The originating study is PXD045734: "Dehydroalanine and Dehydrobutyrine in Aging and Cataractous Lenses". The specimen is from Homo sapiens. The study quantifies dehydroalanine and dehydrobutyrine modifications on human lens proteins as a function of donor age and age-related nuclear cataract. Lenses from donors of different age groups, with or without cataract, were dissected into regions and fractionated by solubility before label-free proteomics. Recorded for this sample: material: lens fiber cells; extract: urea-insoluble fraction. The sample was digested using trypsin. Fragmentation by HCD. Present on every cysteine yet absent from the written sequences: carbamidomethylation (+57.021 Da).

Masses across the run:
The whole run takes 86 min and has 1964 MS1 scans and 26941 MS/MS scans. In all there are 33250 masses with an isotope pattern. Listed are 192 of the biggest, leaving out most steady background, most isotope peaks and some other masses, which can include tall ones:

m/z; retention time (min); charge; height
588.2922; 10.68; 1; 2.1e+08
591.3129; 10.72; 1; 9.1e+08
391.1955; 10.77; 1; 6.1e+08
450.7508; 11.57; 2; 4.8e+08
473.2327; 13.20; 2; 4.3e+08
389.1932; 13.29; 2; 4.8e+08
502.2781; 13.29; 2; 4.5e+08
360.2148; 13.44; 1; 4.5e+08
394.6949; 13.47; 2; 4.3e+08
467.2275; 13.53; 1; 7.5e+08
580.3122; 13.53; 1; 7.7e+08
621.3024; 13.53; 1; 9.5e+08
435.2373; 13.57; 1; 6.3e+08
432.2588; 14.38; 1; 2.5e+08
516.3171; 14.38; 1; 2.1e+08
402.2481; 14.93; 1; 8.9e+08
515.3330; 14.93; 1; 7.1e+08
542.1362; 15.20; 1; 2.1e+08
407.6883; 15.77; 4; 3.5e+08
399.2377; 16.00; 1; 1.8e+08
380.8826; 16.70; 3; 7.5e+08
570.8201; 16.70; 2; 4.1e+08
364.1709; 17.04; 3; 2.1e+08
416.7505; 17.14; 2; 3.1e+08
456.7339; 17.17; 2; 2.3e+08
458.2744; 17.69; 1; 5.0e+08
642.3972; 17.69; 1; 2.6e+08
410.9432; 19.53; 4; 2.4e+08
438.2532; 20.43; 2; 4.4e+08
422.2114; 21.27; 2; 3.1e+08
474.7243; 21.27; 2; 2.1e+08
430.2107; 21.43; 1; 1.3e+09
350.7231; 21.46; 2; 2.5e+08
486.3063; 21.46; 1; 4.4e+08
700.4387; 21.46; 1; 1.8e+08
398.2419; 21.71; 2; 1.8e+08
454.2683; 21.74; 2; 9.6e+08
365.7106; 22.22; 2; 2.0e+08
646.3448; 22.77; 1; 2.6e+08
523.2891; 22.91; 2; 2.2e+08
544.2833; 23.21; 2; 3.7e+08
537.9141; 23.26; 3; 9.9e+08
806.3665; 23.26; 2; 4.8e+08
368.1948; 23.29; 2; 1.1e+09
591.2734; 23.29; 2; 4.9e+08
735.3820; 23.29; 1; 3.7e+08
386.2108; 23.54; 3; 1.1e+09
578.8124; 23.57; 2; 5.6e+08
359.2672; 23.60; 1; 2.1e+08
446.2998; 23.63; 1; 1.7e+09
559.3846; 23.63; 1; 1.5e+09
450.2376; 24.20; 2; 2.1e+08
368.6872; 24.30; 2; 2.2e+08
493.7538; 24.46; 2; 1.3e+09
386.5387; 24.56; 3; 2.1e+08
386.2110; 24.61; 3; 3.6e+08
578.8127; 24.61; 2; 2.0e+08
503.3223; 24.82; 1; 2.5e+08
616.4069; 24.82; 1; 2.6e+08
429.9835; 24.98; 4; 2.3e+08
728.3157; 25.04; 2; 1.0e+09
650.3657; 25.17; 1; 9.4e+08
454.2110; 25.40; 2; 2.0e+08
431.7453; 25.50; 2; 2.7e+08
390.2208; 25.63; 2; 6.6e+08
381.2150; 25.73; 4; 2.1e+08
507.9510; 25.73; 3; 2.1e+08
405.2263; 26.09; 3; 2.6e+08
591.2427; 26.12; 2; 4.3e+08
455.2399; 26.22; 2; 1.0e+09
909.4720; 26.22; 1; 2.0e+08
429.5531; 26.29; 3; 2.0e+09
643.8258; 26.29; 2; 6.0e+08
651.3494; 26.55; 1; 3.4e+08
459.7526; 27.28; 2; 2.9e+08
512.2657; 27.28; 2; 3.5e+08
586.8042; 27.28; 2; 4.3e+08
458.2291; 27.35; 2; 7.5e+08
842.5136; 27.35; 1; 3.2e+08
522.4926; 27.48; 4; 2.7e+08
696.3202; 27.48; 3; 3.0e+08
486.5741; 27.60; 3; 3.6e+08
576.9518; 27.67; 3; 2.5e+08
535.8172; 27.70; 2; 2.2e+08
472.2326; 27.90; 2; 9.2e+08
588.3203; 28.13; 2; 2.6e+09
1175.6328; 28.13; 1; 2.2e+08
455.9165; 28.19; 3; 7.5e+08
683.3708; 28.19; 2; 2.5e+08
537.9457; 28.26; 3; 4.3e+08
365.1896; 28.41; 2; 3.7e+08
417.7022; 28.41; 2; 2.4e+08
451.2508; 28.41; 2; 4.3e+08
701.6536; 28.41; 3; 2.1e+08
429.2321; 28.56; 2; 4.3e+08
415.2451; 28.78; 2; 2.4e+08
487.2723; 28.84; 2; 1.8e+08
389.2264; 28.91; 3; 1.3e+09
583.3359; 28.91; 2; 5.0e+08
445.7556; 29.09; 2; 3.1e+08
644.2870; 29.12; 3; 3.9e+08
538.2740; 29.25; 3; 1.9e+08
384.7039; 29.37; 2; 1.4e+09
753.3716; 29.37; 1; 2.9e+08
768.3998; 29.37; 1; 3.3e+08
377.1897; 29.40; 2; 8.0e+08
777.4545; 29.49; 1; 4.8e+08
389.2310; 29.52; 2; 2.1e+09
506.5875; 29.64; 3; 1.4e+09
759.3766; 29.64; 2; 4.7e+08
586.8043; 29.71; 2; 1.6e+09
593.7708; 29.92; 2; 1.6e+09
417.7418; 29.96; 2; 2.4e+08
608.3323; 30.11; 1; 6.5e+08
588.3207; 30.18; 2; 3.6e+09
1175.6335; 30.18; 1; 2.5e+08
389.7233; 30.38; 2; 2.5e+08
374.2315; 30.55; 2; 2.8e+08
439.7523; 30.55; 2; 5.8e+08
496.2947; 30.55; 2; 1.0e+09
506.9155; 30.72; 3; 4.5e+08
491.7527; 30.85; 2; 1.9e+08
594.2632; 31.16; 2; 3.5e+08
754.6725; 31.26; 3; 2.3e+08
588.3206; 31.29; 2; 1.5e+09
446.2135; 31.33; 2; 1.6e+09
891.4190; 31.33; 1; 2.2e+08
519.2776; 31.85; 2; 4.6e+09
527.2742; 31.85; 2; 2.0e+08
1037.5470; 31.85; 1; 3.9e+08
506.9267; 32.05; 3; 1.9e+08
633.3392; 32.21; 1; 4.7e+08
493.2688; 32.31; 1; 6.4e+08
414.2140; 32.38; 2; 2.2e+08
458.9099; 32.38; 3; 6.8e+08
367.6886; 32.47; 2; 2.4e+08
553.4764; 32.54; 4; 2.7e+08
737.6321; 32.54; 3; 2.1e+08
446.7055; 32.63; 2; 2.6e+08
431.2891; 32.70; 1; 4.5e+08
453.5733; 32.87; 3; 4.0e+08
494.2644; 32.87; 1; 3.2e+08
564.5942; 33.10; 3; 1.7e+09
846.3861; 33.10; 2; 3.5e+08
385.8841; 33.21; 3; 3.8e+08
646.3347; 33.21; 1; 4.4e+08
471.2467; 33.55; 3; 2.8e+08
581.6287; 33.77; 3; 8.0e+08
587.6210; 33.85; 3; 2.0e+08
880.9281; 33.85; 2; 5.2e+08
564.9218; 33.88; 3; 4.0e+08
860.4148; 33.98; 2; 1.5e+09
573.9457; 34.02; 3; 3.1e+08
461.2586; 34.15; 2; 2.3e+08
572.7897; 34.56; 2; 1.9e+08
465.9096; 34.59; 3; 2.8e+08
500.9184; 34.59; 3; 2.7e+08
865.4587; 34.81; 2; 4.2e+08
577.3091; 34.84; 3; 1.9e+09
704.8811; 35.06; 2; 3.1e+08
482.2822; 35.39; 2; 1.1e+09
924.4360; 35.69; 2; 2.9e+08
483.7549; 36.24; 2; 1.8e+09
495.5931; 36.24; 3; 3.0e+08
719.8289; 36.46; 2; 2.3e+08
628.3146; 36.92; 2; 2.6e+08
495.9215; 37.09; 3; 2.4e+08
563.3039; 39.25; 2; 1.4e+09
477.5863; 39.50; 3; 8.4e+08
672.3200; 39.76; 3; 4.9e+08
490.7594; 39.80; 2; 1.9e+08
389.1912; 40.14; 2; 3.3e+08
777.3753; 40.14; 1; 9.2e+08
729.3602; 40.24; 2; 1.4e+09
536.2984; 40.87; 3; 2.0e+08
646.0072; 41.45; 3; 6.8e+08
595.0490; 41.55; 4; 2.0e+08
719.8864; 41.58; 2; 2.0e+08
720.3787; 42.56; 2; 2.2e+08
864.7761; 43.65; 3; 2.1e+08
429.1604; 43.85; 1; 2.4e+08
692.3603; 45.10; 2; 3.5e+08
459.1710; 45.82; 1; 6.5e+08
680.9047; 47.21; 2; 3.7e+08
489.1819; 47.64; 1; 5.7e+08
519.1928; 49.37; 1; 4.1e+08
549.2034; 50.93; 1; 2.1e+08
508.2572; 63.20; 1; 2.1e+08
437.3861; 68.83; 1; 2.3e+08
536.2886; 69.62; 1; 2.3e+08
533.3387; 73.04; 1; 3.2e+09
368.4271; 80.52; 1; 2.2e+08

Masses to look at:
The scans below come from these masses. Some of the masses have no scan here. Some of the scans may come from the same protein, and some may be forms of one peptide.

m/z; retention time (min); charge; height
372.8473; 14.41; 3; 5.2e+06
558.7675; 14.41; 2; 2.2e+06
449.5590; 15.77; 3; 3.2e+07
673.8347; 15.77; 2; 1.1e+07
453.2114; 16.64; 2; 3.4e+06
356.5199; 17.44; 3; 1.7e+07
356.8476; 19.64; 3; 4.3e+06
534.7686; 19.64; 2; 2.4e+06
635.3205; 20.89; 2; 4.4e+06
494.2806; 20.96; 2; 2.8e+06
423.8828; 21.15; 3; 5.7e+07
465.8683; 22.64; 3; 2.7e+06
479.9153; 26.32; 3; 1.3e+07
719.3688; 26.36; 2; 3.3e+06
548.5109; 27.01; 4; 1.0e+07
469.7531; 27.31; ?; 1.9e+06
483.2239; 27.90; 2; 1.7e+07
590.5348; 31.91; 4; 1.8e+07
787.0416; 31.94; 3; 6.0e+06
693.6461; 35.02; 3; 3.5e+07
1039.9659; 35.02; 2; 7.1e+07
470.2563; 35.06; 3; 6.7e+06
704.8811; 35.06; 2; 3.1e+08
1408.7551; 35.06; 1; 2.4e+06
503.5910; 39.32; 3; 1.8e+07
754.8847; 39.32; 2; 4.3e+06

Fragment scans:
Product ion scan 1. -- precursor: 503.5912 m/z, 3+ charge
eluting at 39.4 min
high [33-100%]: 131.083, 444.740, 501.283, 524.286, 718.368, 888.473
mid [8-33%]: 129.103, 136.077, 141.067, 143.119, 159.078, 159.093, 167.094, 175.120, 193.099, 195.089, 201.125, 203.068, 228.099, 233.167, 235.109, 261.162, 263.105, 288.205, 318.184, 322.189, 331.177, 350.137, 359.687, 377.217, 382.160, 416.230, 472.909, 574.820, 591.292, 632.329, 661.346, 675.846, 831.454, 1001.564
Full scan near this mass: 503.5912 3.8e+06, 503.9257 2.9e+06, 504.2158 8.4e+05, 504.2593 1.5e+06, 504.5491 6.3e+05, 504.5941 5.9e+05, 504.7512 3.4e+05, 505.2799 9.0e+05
Explained peaks: y8 888.473, y6 718.368, y8^2 444.740, y4 524.286, y9^2 501.283, a2 131.083, int(SDF) 350.137, y5^2 331.177, y6^2 359.687, y3 377.217, int(FL-28) 233.167, y1 175.120, y5 661.346, b2 159.078, y9 1001.564, y7 831.454, int(DF-28) 235.109, y12^2 675.846, y10^2 574.820, b2-18 141.067, y7^2 416.230, int(DF) 263.105, int(SD) 203.068, int(FLG) 318.184, b3-18 228.099, int(GH) 195.089, int(FL) 261.162, y11^2 632.329, int(GH-28) 167.094
Rank 1: GTSDFLGLGHFTTR
Probability: 0.99
From: Lactase-like protein (LCTL, Q6UWM7)

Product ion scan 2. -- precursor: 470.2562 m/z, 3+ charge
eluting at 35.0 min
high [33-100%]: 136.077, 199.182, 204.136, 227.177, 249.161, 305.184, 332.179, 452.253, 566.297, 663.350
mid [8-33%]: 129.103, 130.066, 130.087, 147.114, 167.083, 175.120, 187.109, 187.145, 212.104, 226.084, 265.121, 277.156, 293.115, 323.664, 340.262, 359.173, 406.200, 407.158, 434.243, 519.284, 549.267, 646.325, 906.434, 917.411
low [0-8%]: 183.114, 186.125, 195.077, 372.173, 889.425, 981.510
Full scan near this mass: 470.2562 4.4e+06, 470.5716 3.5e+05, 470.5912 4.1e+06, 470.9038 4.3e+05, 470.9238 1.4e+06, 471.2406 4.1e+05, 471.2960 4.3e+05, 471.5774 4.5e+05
Explained peaks: a2 199.182, immonium Y 136.077, y6 663.350, b2 227.177, int(LY-28) 249.161, y4 452.253, y6^2 332.179, y3 305.184, y5 566.297, y2 204.136, int(NP) 212.104, y2-17 187.109, int(LY) 277.156, y1-18 129.103, b3 340.262, int(YE) 293.115, int(LYE) 406.200, y6-17 646.325, int(YEN) 407.158, int(YE-28) 265.121, y5-17 549.267, y1 147.114, y1-17 130.087, int(PNF) 359.173, y8 906.434, y4-18 434.243, int(ILYE) 519.284, y6-17^2 323.664, y2-18 186.125
Rank 1: IILYENPNFTGK
Probability: 0.99
From: Beta-crystallin B2 (CRYBB2, P43320)

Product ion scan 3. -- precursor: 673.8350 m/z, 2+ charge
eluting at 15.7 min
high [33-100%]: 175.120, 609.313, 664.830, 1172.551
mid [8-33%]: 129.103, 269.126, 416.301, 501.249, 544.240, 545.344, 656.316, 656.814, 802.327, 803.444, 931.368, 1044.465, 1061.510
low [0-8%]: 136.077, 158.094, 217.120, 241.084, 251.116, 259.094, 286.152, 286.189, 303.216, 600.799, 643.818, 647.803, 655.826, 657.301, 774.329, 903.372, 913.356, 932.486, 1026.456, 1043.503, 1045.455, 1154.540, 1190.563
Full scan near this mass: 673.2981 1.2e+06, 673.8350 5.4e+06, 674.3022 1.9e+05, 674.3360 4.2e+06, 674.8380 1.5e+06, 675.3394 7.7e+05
Explained peaks: precursor-18^2 664.830, y1 175.120, y9^2 609.313, b9 1172.551, b7 931.368, y8 1061.510, y3 416.301, b2-17 269.126, y4 545.344, b6 802.327, b4 544.240, y9-17^2 600.799, y8-18 1043.503, b2 286.152, b9-18 1154.540, y2 303.216, a7 903.372, y2-17 286.189, int(EE) 259.094, y1-17 158.094, int(EE-18) 241.084, a6 774.329, b7-18 913.356
Rank 1: EREEEEQ[Deamidated]LKR
Probability: 0.99
From: Gap junction alpha-3 protein (GJA3, Q9Y6H8)

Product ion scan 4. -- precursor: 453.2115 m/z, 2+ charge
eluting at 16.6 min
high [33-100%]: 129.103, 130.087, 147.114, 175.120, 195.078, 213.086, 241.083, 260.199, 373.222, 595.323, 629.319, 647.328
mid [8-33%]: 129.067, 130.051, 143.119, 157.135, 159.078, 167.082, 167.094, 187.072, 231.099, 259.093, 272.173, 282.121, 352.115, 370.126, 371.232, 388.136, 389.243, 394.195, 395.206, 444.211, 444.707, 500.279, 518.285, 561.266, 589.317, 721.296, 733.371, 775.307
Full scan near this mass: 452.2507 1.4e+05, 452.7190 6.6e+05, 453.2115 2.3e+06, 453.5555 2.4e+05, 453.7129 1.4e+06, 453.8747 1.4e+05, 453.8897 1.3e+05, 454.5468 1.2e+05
Explained peaks: b2-18 241.083, y2 260.199, y1 147.114, y5 647.328, y1-18 129.103, y5-18 629.319, y1-17 130.087, b3-18 370.126, y3-18 371.232, b2 259.093, y4 518.285, a2 231.099, y4-18 500.279, precursor-18^2 444.211, y3 389.243, b3 388.136
Rank 1: EEEEQ[Deamidated]LK
Probability: 0.75
Not ruled out: EEEEELK (0.25)
Another sequence also explains some of the peaks.
From: Gap junction alpha-3 protein (GJA3, Q9Y6H8) (or a close relative), if the peptide is right

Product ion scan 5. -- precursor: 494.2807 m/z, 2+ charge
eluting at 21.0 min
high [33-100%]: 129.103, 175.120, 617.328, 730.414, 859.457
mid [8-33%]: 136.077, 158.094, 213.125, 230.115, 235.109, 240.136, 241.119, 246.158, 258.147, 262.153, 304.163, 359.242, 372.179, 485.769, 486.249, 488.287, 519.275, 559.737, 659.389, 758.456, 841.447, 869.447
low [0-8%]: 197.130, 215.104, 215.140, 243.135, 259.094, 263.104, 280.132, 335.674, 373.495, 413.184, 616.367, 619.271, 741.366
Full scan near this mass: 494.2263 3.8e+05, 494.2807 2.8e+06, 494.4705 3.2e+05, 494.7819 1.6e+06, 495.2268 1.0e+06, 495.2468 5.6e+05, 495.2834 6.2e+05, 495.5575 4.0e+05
Explained peaks: y6 730.414, y7 859.457, y1 175.120, y5 617.328, y4 488.287, b2-18 240.136, y3 359.242, precursor-17^2 485.769, y7-18 841.447, b2-17 241.119, y1-17 158.094, y2 246.158, int(ELE) 372.179, b2 258.147, int(EL-28) 215.140, int(EE) 259.094, int(EL) 243.135
Rank 1: KELEEIAR
Probability: 0.99
From: NADH-cytochrome b5 reductase 2 (CYB5R2, Q6BCY4)

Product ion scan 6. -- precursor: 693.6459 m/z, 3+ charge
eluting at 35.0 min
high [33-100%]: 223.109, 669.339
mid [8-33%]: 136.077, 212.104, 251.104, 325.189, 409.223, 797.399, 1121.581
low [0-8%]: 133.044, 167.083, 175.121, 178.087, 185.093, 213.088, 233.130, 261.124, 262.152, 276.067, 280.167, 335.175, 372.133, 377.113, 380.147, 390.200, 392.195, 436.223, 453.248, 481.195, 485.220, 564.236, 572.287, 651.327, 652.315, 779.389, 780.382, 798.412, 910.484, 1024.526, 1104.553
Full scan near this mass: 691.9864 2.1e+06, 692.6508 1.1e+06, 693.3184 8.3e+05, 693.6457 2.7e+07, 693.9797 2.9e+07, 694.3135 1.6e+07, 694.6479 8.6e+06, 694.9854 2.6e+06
Explained peaks: y5 669.339, a2 223.109, b2 251.104, y6 797.399, y9 1121.581, int(PN) 212.104, immonium Y 136.077, int(PNL) 325.189, y3 409.223, y4 572.287, y7 910.484, int(PY) 261.124, b3 380.147, int(PY-28) 233.130, y1 175.121, y5^2 335.175, int(PNLQ) 453.248, y2 262.152, y5-17 652.315, b4 481.195, immonium C(cam) 133.044, y8 1024.526, int(CPNL) 485.220, y5-18 651.327, int(CPN) 372.133, b5-18 564.236, y6-18 779.389, int(DC) 276.067, int(TDC) 377.113, y6-18^2 390.200, y9-17 1104.553, y3-17 392.195
Rank 1: SYETTTDCPNLQPYFSR
Probability: 0.99
From: Gamma-crystallin C (CRYGC, P07315)

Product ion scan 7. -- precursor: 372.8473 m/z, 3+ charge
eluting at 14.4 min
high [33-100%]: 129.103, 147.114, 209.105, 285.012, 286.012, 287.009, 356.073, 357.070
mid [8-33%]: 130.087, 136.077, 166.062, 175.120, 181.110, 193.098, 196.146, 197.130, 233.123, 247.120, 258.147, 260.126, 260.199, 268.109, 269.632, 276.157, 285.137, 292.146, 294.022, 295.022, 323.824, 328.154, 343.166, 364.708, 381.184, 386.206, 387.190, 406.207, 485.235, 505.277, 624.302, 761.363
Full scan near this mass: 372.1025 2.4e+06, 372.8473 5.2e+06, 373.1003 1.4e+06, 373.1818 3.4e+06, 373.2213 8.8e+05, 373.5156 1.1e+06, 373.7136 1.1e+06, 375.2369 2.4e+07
Explained peaks: y1-18 129.103, y1 147.114, immonium Y 136.077, y1-17 130.087, y5 624.302, b2 285.137, y3-17 387.190, y2-18 258.147, y6 761.363, y8^2 485.235, y8^3 323.824, b4^2 247.120, y3-18 386.206, y6^2 381.184, y2 276.157
Rank 1: FHAHGYQEK
Probability: 0.99
From: Beta-crystallin B2 (CRYBB2, P43320)

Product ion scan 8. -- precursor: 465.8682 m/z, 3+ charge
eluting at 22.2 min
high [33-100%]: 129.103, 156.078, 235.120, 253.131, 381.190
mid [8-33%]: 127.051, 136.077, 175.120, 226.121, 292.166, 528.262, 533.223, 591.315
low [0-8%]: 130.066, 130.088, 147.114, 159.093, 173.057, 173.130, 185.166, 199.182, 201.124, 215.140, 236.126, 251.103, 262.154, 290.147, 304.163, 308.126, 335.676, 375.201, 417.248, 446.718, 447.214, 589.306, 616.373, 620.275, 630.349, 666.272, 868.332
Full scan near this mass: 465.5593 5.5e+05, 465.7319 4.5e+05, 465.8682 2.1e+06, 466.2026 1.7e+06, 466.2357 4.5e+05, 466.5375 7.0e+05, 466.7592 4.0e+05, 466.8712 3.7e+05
Explained peaks: y2 253.131, y4 381.190, y2-18 235.120, y1 156.078, immonium Y 136.077, y5 528.262, int(YK) 292.166, int(GAP) 226.121, b8 868.332, b2 173.057, a3 308.126, b6 666.272
Rank 1: GDYKDSSDFGAPH
Probability: 0.99
From: Beta-crystallin B2 (CRYBB2, P43320)

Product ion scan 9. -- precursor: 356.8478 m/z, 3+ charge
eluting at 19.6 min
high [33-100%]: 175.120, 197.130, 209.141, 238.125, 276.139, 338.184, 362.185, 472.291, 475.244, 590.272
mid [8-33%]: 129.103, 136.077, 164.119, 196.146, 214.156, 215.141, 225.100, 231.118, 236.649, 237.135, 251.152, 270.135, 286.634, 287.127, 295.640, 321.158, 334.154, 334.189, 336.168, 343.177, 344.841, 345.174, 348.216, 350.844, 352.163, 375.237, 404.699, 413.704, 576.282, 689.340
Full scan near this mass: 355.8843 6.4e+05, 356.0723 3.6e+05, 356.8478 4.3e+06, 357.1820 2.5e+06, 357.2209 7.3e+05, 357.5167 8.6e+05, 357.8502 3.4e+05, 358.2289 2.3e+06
Explained peaks: y2 338.184, y3 475.244, y4 590.272, y1 175.120, y3^2 238.125, y6^3 276.139, int(HV-28) 209.141, b3-18 362.185, a2 215.141, immonium Y 136.077, y4^2 295.640, y5 689.340, y6^2 413.704, int(HVN[Deamidated]) 352.163, precursor-18^3 350.844, int(HV) 237.135, y5^2 345.174, y4-17^2 287.127, y2-17 321.158, int(LH) 251.152, b5-18 576.282
Rank 1: ELHVN[Deamidated]HYR
Probability: 0.99
From: Lactase-like protein (LCTL, Q6UWM7)

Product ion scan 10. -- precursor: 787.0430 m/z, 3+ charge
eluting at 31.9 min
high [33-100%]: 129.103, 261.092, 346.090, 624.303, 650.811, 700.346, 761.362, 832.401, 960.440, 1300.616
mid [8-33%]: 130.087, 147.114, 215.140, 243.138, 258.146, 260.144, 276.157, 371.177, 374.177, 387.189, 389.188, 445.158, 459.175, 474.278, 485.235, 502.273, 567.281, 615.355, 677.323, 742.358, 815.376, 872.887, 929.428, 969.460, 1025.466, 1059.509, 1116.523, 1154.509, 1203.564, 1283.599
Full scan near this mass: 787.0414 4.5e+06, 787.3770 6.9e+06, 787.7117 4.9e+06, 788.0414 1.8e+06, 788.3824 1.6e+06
Against scan 7, this peptide measures about 1242.59 Da heavier. The peaks in common include scan 7's y1, y2, y5, y6 and y8^2.
Explained peaks: y11 1300.616, y1-18 129.103, y11^2 650.811, y6 761.362, y7 832.401, b8 960.440, y5 624.303, int(DDD) 346.090, int(ME) 261.092, y12^2 700.346, y8 969.460, int(IDDD) 459.175, b4 502.273, b9 1059.509, b3 389.188, int(MEI) 374.177, y2-18 258.146, y10 1203.564, b5 615.355, b2 260.144, a4 474.278, y16^2 929.428, int(EI-28) 215.140, y9 1116.523, y8^2 485.235, y15^2 872.887, b3-18 371.177, int(DDDV) 445.158, y1 147.114, y2 276.157, int(EI) 243.138, y11-17 1283.599, y4 567.281, y3-17 387.189, int(PSFHAH) 677.323, y14^2 815.376, y1-17 130.087
Rank 1: KMEIIDDDVPSFHAHGYQEK
Probability: 0.99
From: Beta-crystallin B2 (CRYBB2, P43320)

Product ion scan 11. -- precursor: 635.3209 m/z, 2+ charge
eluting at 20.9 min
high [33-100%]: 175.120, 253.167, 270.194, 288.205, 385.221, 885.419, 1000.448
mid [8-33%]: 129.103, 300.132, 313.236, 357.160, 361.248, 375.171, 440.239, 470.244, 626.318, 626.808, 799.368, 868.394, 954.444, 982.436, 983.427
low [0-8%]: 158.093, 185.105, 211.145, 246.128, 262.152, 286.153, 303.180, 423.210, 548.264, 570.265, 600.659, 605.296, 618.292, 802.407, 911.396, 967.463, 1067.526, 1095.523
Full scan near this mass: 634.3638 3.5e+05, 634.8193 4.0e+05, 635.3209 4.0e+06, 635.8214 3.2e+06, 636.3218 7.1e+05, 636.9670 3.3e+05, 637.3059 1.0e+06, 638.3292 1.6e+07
Explained peaks: y6 885.419, b3 385.221, b2-17 253.167, y7 1000.448, y1 175.120, b2 270.194, precursor-17^2 626.808, y4 626.318, y7-17 983.427, y6-17 868.394, y7-18 982.436, y3 440.239, y2 303.180, b7 967.463, y3-17 423.210, a8 1067.526, y8-17^2 570.265, b8 1095.523, b8^2 548.264, y1-17 158.093, y2-17 286.153
Rank 1: IRDMQWHQR
Probability: 0.99
From: Beta-crystallin B2 (CRYBB2, P43320)

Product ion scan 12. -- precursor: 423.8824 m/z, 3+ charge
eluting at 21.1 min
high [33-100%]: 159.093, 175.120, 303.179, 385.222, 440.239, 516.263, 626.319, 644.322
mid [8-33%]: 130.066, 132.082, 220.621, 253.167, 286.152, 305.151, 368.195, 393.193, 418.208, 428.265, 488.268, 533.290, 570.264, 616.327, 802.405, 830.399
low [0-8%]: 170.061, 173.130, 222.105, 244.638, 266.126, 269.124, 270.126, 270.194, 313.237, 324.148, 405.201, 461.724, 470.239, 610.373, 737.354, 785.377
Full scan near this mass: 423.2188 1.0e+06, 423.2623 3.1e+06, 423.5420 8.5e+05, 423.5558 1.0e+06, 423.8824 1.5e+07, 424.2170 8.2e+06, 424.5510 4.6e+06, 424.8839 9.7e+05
Same neutral mass as scan 11, in a different charge state and at about the same time. Shared peaks include scan 11's b2, b3, y1, y2, y3 and y4.
Explained peaks: y3 440.239, immonium W 159.093, b5 644.322, y2 303.179, b3 385.222, y1 175.120, y4 626.319, b4 516.263, precursor-17^3 418.208, y3^2 220.621, a5 616.327, a6 802.405, b2-17 253.167, y2-17 286.152, a4 488.268, y4-17^2 305.151, y8-17^2 570.264, b6 830.399, b3-17 368.195, b2 270.194, int(HQ) 266.126, int(WH) 324.148, y5-17 737.354
Rank 1: IRDMQWHQR
Probability: 0.99
From: Beta-crystallin B2 (CRYBB2, P43320)

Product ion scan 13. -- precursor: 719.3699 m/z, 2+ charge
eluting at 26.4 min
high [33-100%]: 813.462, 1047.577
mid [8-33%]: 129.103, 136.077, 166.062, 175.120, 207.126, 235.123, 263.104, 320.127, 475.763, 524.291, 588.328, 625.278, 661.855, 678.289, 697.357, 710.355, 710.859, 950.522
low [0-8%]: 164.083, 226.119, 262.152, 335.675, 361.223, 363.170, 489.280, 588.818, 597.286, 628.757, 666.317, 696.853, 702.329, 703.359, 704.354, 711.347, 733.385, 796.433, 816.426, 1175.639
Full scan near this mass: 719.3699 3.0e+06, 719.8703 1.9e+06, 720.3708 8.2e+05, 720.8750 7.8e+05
Explained peaks: y7 813.462, y9 1047.577, y1 175.120, y9^2 524.291, b3 320.127, y12^2 661.855, b2 263.104, precursor-17^2 710.859, b6 625.278, y8 950.522, y8^2 475.763, y3 361.223, int(PQ) 226.119, y7-17 796.433, y4 489.280, a6 597.286, y11 1175.639
Rank 1: DFGAPHPQVQSVR
Probability: 0.99
From: Beta-crystallin B2 (CRYBB2, P43320)

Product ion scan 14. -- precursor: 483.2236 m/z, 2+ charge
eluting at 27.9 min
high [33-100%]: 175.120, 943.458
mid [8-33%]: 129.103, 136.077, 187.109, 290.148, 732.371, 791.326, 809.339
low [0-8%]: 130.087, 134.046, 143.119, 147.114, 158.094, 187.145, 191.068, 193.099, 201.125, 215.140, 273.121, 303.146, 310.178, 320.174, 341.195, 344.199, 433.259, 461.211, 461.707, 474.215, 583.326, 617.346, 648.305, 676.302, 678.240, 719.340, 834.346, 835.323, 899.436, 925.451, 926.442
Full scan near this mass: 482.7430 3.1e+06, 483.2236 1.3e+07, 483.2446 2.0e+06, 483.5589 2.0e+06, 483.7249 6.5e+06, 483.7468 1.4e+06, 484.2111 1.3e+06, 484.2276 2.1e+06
Explained peaks: y1 175.120, immonium Y 136.077, y2 290.148, b6 791.326, b5 676.302, a5 648.305, y6-17 835.323, y1-17 158.094, b3-18 344.199, y2-17 273.121, a2 187.145, precursor-18^2 474.215, y6-18 834.346, b2 215.140
Rank 1: ITFYEDR and a sodium ion in place of a proton (+21.982 Da), position not fixed by the fragments
Probability: 0.90
From: Gamma-crystallin C (CRYGC, P07315) (or a close relative)

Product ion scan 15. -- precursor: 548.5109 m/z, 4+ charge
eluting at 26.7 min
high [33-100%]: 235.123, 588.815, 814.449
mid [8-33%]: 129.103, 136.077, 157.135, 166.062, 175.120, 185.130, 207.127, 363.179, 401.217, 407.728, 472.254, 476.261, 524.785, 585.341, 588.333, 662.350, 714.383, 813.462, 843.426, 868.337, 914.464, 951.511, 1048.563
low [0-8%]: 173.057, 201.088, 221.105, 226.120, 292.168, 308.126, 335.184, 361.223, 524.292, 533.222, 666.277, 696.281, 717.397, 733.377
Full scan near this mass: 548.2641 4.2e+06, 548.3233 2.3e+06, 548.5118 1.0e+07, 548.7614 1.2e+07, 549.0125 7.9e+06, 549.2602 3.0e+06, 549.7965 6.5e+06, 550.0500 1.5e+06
Compared with scan 8, the neutral mass is about 795.43 Da heavier. Shared peaks include that scan's b2, b6 and b8. Shifted by that mass: that scan's y1 to 951.511 (y8 here), y2 to 1048.563 (y9 here).
Explained peaks: y7 814.449, y11^2 588.815, int(PH) 235.123, y9^2 524.785, int(PH-28) 207.127, y12^2 662.350, immonium Y 136.077, y4-17 472.254, b8 868.337, y1 175.120, int(GAPH) 363.179, y8^2 476.261, y7^2 407.728, y9 1048.563, y8 951.511, int(GAP) 226.120, a3 308.126, b6 666.277, b2 173.057, y6 717.397, int(YK) 292.168, y3 361.223
Rank 1: GDYKDSSDFGAPHPQ[Deamidated]VQSVR
Probability: 0.55
Not ruled out: GDYKDSSDFGAPHPQVQ[Deamidated]SVR (0.45)
The doubt is over which residue is modified.
From: Beta-crystallin B2 (CRYBB2, P43320)

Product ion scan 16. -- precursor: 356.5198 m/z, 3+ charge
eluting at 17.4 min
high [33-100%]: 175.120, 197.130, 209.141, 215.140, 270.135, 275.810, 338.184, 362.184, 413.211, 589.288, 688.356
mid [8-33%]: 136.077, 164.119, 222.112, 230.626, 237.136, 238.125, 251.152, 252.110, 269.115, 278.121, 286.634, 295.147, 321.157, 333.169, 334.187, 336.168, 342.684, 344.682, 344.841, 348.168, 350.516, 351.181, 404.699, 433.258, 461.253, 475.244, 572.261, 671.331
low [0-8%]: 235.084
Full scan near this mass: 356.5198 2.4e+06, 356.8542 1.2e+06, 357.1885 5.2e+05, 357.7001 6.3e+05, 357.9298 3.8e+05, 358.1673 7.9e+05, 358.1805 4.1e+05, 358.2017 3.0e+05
Against scan 9, this peptide measures about 0.98 Da lighter. Shared peaks include scan 9's y1, y2, y3 and y3^2. Shifted by that mass, divided by the ion's charge: scan 9's y4 to 589.288, y4^2 to 295.147, y5 to 688.356, y5^2 to 344.682, y6^2 to 413.211.
Explained peaks: y2 338.184, y4 589.288, b3-18 362.184, int(HV-28) 209.141, y6^2 413.211, y5 688.356, y1 175.120, a2 215.140, y6^3 275.810, y3^2 238.125, y5-17^2 336.168, y3 475.244, precursor-18^3 350.516, int(HV) 237.136, y4-17 572.261, immonium Y 136.077, y6-17^2 404.699, y5^2 344.682, y4-17^2 286.634, int(HVN) 351.181, y4^2 295.147, y5-17 671.331, y2-17 321.157, int(LH) 251.152, b4-18 461.253, int(NH) 252.110
Rank 1: ELHVNHYR
Probability: 0.99
From: Lactase-like protein (LCTL, Q6UWM7)

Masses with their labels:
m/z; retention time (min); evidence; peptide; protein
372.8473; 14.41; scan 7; FHAHGYQEK; CRYBB2
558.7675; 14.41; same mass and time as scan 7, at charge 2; FHAHGYQEK; CRYBB2
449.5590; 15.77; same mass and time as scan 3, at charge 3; EREEEEQ[Deamidated]LKR; GJA3
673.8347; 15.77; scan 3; EREEEEQ[Deamidated]LKR; GJA3
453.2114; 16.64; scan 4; EEEEQ[Deamidated]LK (uncertain); GJA3 (or a close relative), if the peptide is right
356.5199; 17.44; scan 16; ELHVNHYR; LCTL
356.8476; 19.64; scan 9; ELHVN[Deamidated]HYR; LCTL
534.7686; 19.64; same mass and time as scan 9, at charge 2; ELHVN[Deamidated]HYR; LCTL
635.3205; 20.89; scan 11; IRDMQWHQR; CRYBB2
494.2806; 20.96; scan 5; KELEEIAR; CYB5R2
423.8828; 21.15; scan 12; IRDMQWHQR; CRYBB2
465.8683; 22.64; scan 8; GDYKDSSDFGAPH; CRYBB2
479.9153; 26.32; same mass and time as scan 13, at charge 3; DFGAPHPQVQSVR; CRYBB2
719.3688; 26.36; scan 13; DFGAPHPQVQSVR; CRYBB2
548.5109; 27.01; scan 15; GDYKDSSDFGAPHPQ[Deamidated]VQSVR (site uncertain); CRYBB2
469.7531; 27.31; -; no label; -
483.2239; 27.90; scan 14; ITFYEDR with a sodium ion in place of a proton (+21.982 Da) (unlocalised); CRYGC (or a close relative)
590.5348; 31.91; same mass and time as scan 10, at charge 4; KMEIIDDDVPSFHAHGYQEK; CRYBB2
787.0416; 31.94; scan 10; KMEIIDDDVPSFHAHGYQEK; CRYBB2
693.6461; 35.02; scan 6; SYETTTDCPNLQPYFSR; CRYGC
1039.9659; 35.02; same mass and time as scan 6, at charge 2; SYETTTDCPNLQPYFSR; CRYGC
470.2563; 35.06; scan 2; IILYENPNFTGK; CRYBB2
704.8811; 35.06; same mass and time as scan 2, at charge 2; IILYENPNFTGK; CRYBB2
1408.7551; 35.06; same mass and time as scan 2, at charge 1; IILYENPNFTGK; CRYBB2
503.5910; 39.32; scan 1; GTSDFLGLGHFTTR; LCTL
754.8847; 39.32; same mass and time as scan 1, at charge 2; GTSDFLGLGHFTTR; LCTL

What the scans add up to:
- Scans 1, 9 and 16: 2 peptides of Lactase-like protein (LCTL, Q6UWM7). These scans cover residues 102-109 and 334-347 of its 567 residues.
- Scans 2, 7, 8, 10, 11, 12, 13 and 15: 7 peptides of Beta-crystallin B2 (CRYBB2, P43320). These scans cover residues 109-140, 169-188 and 190-198 of its 205 residues.
- Scans 6 and 14: 2 peptides of Gamma-crystallin C (CRYGC, P07315). These scans cover residues 4-10 and 16-32 of its 174 residues. 1 of the peptides could also come from a close relative.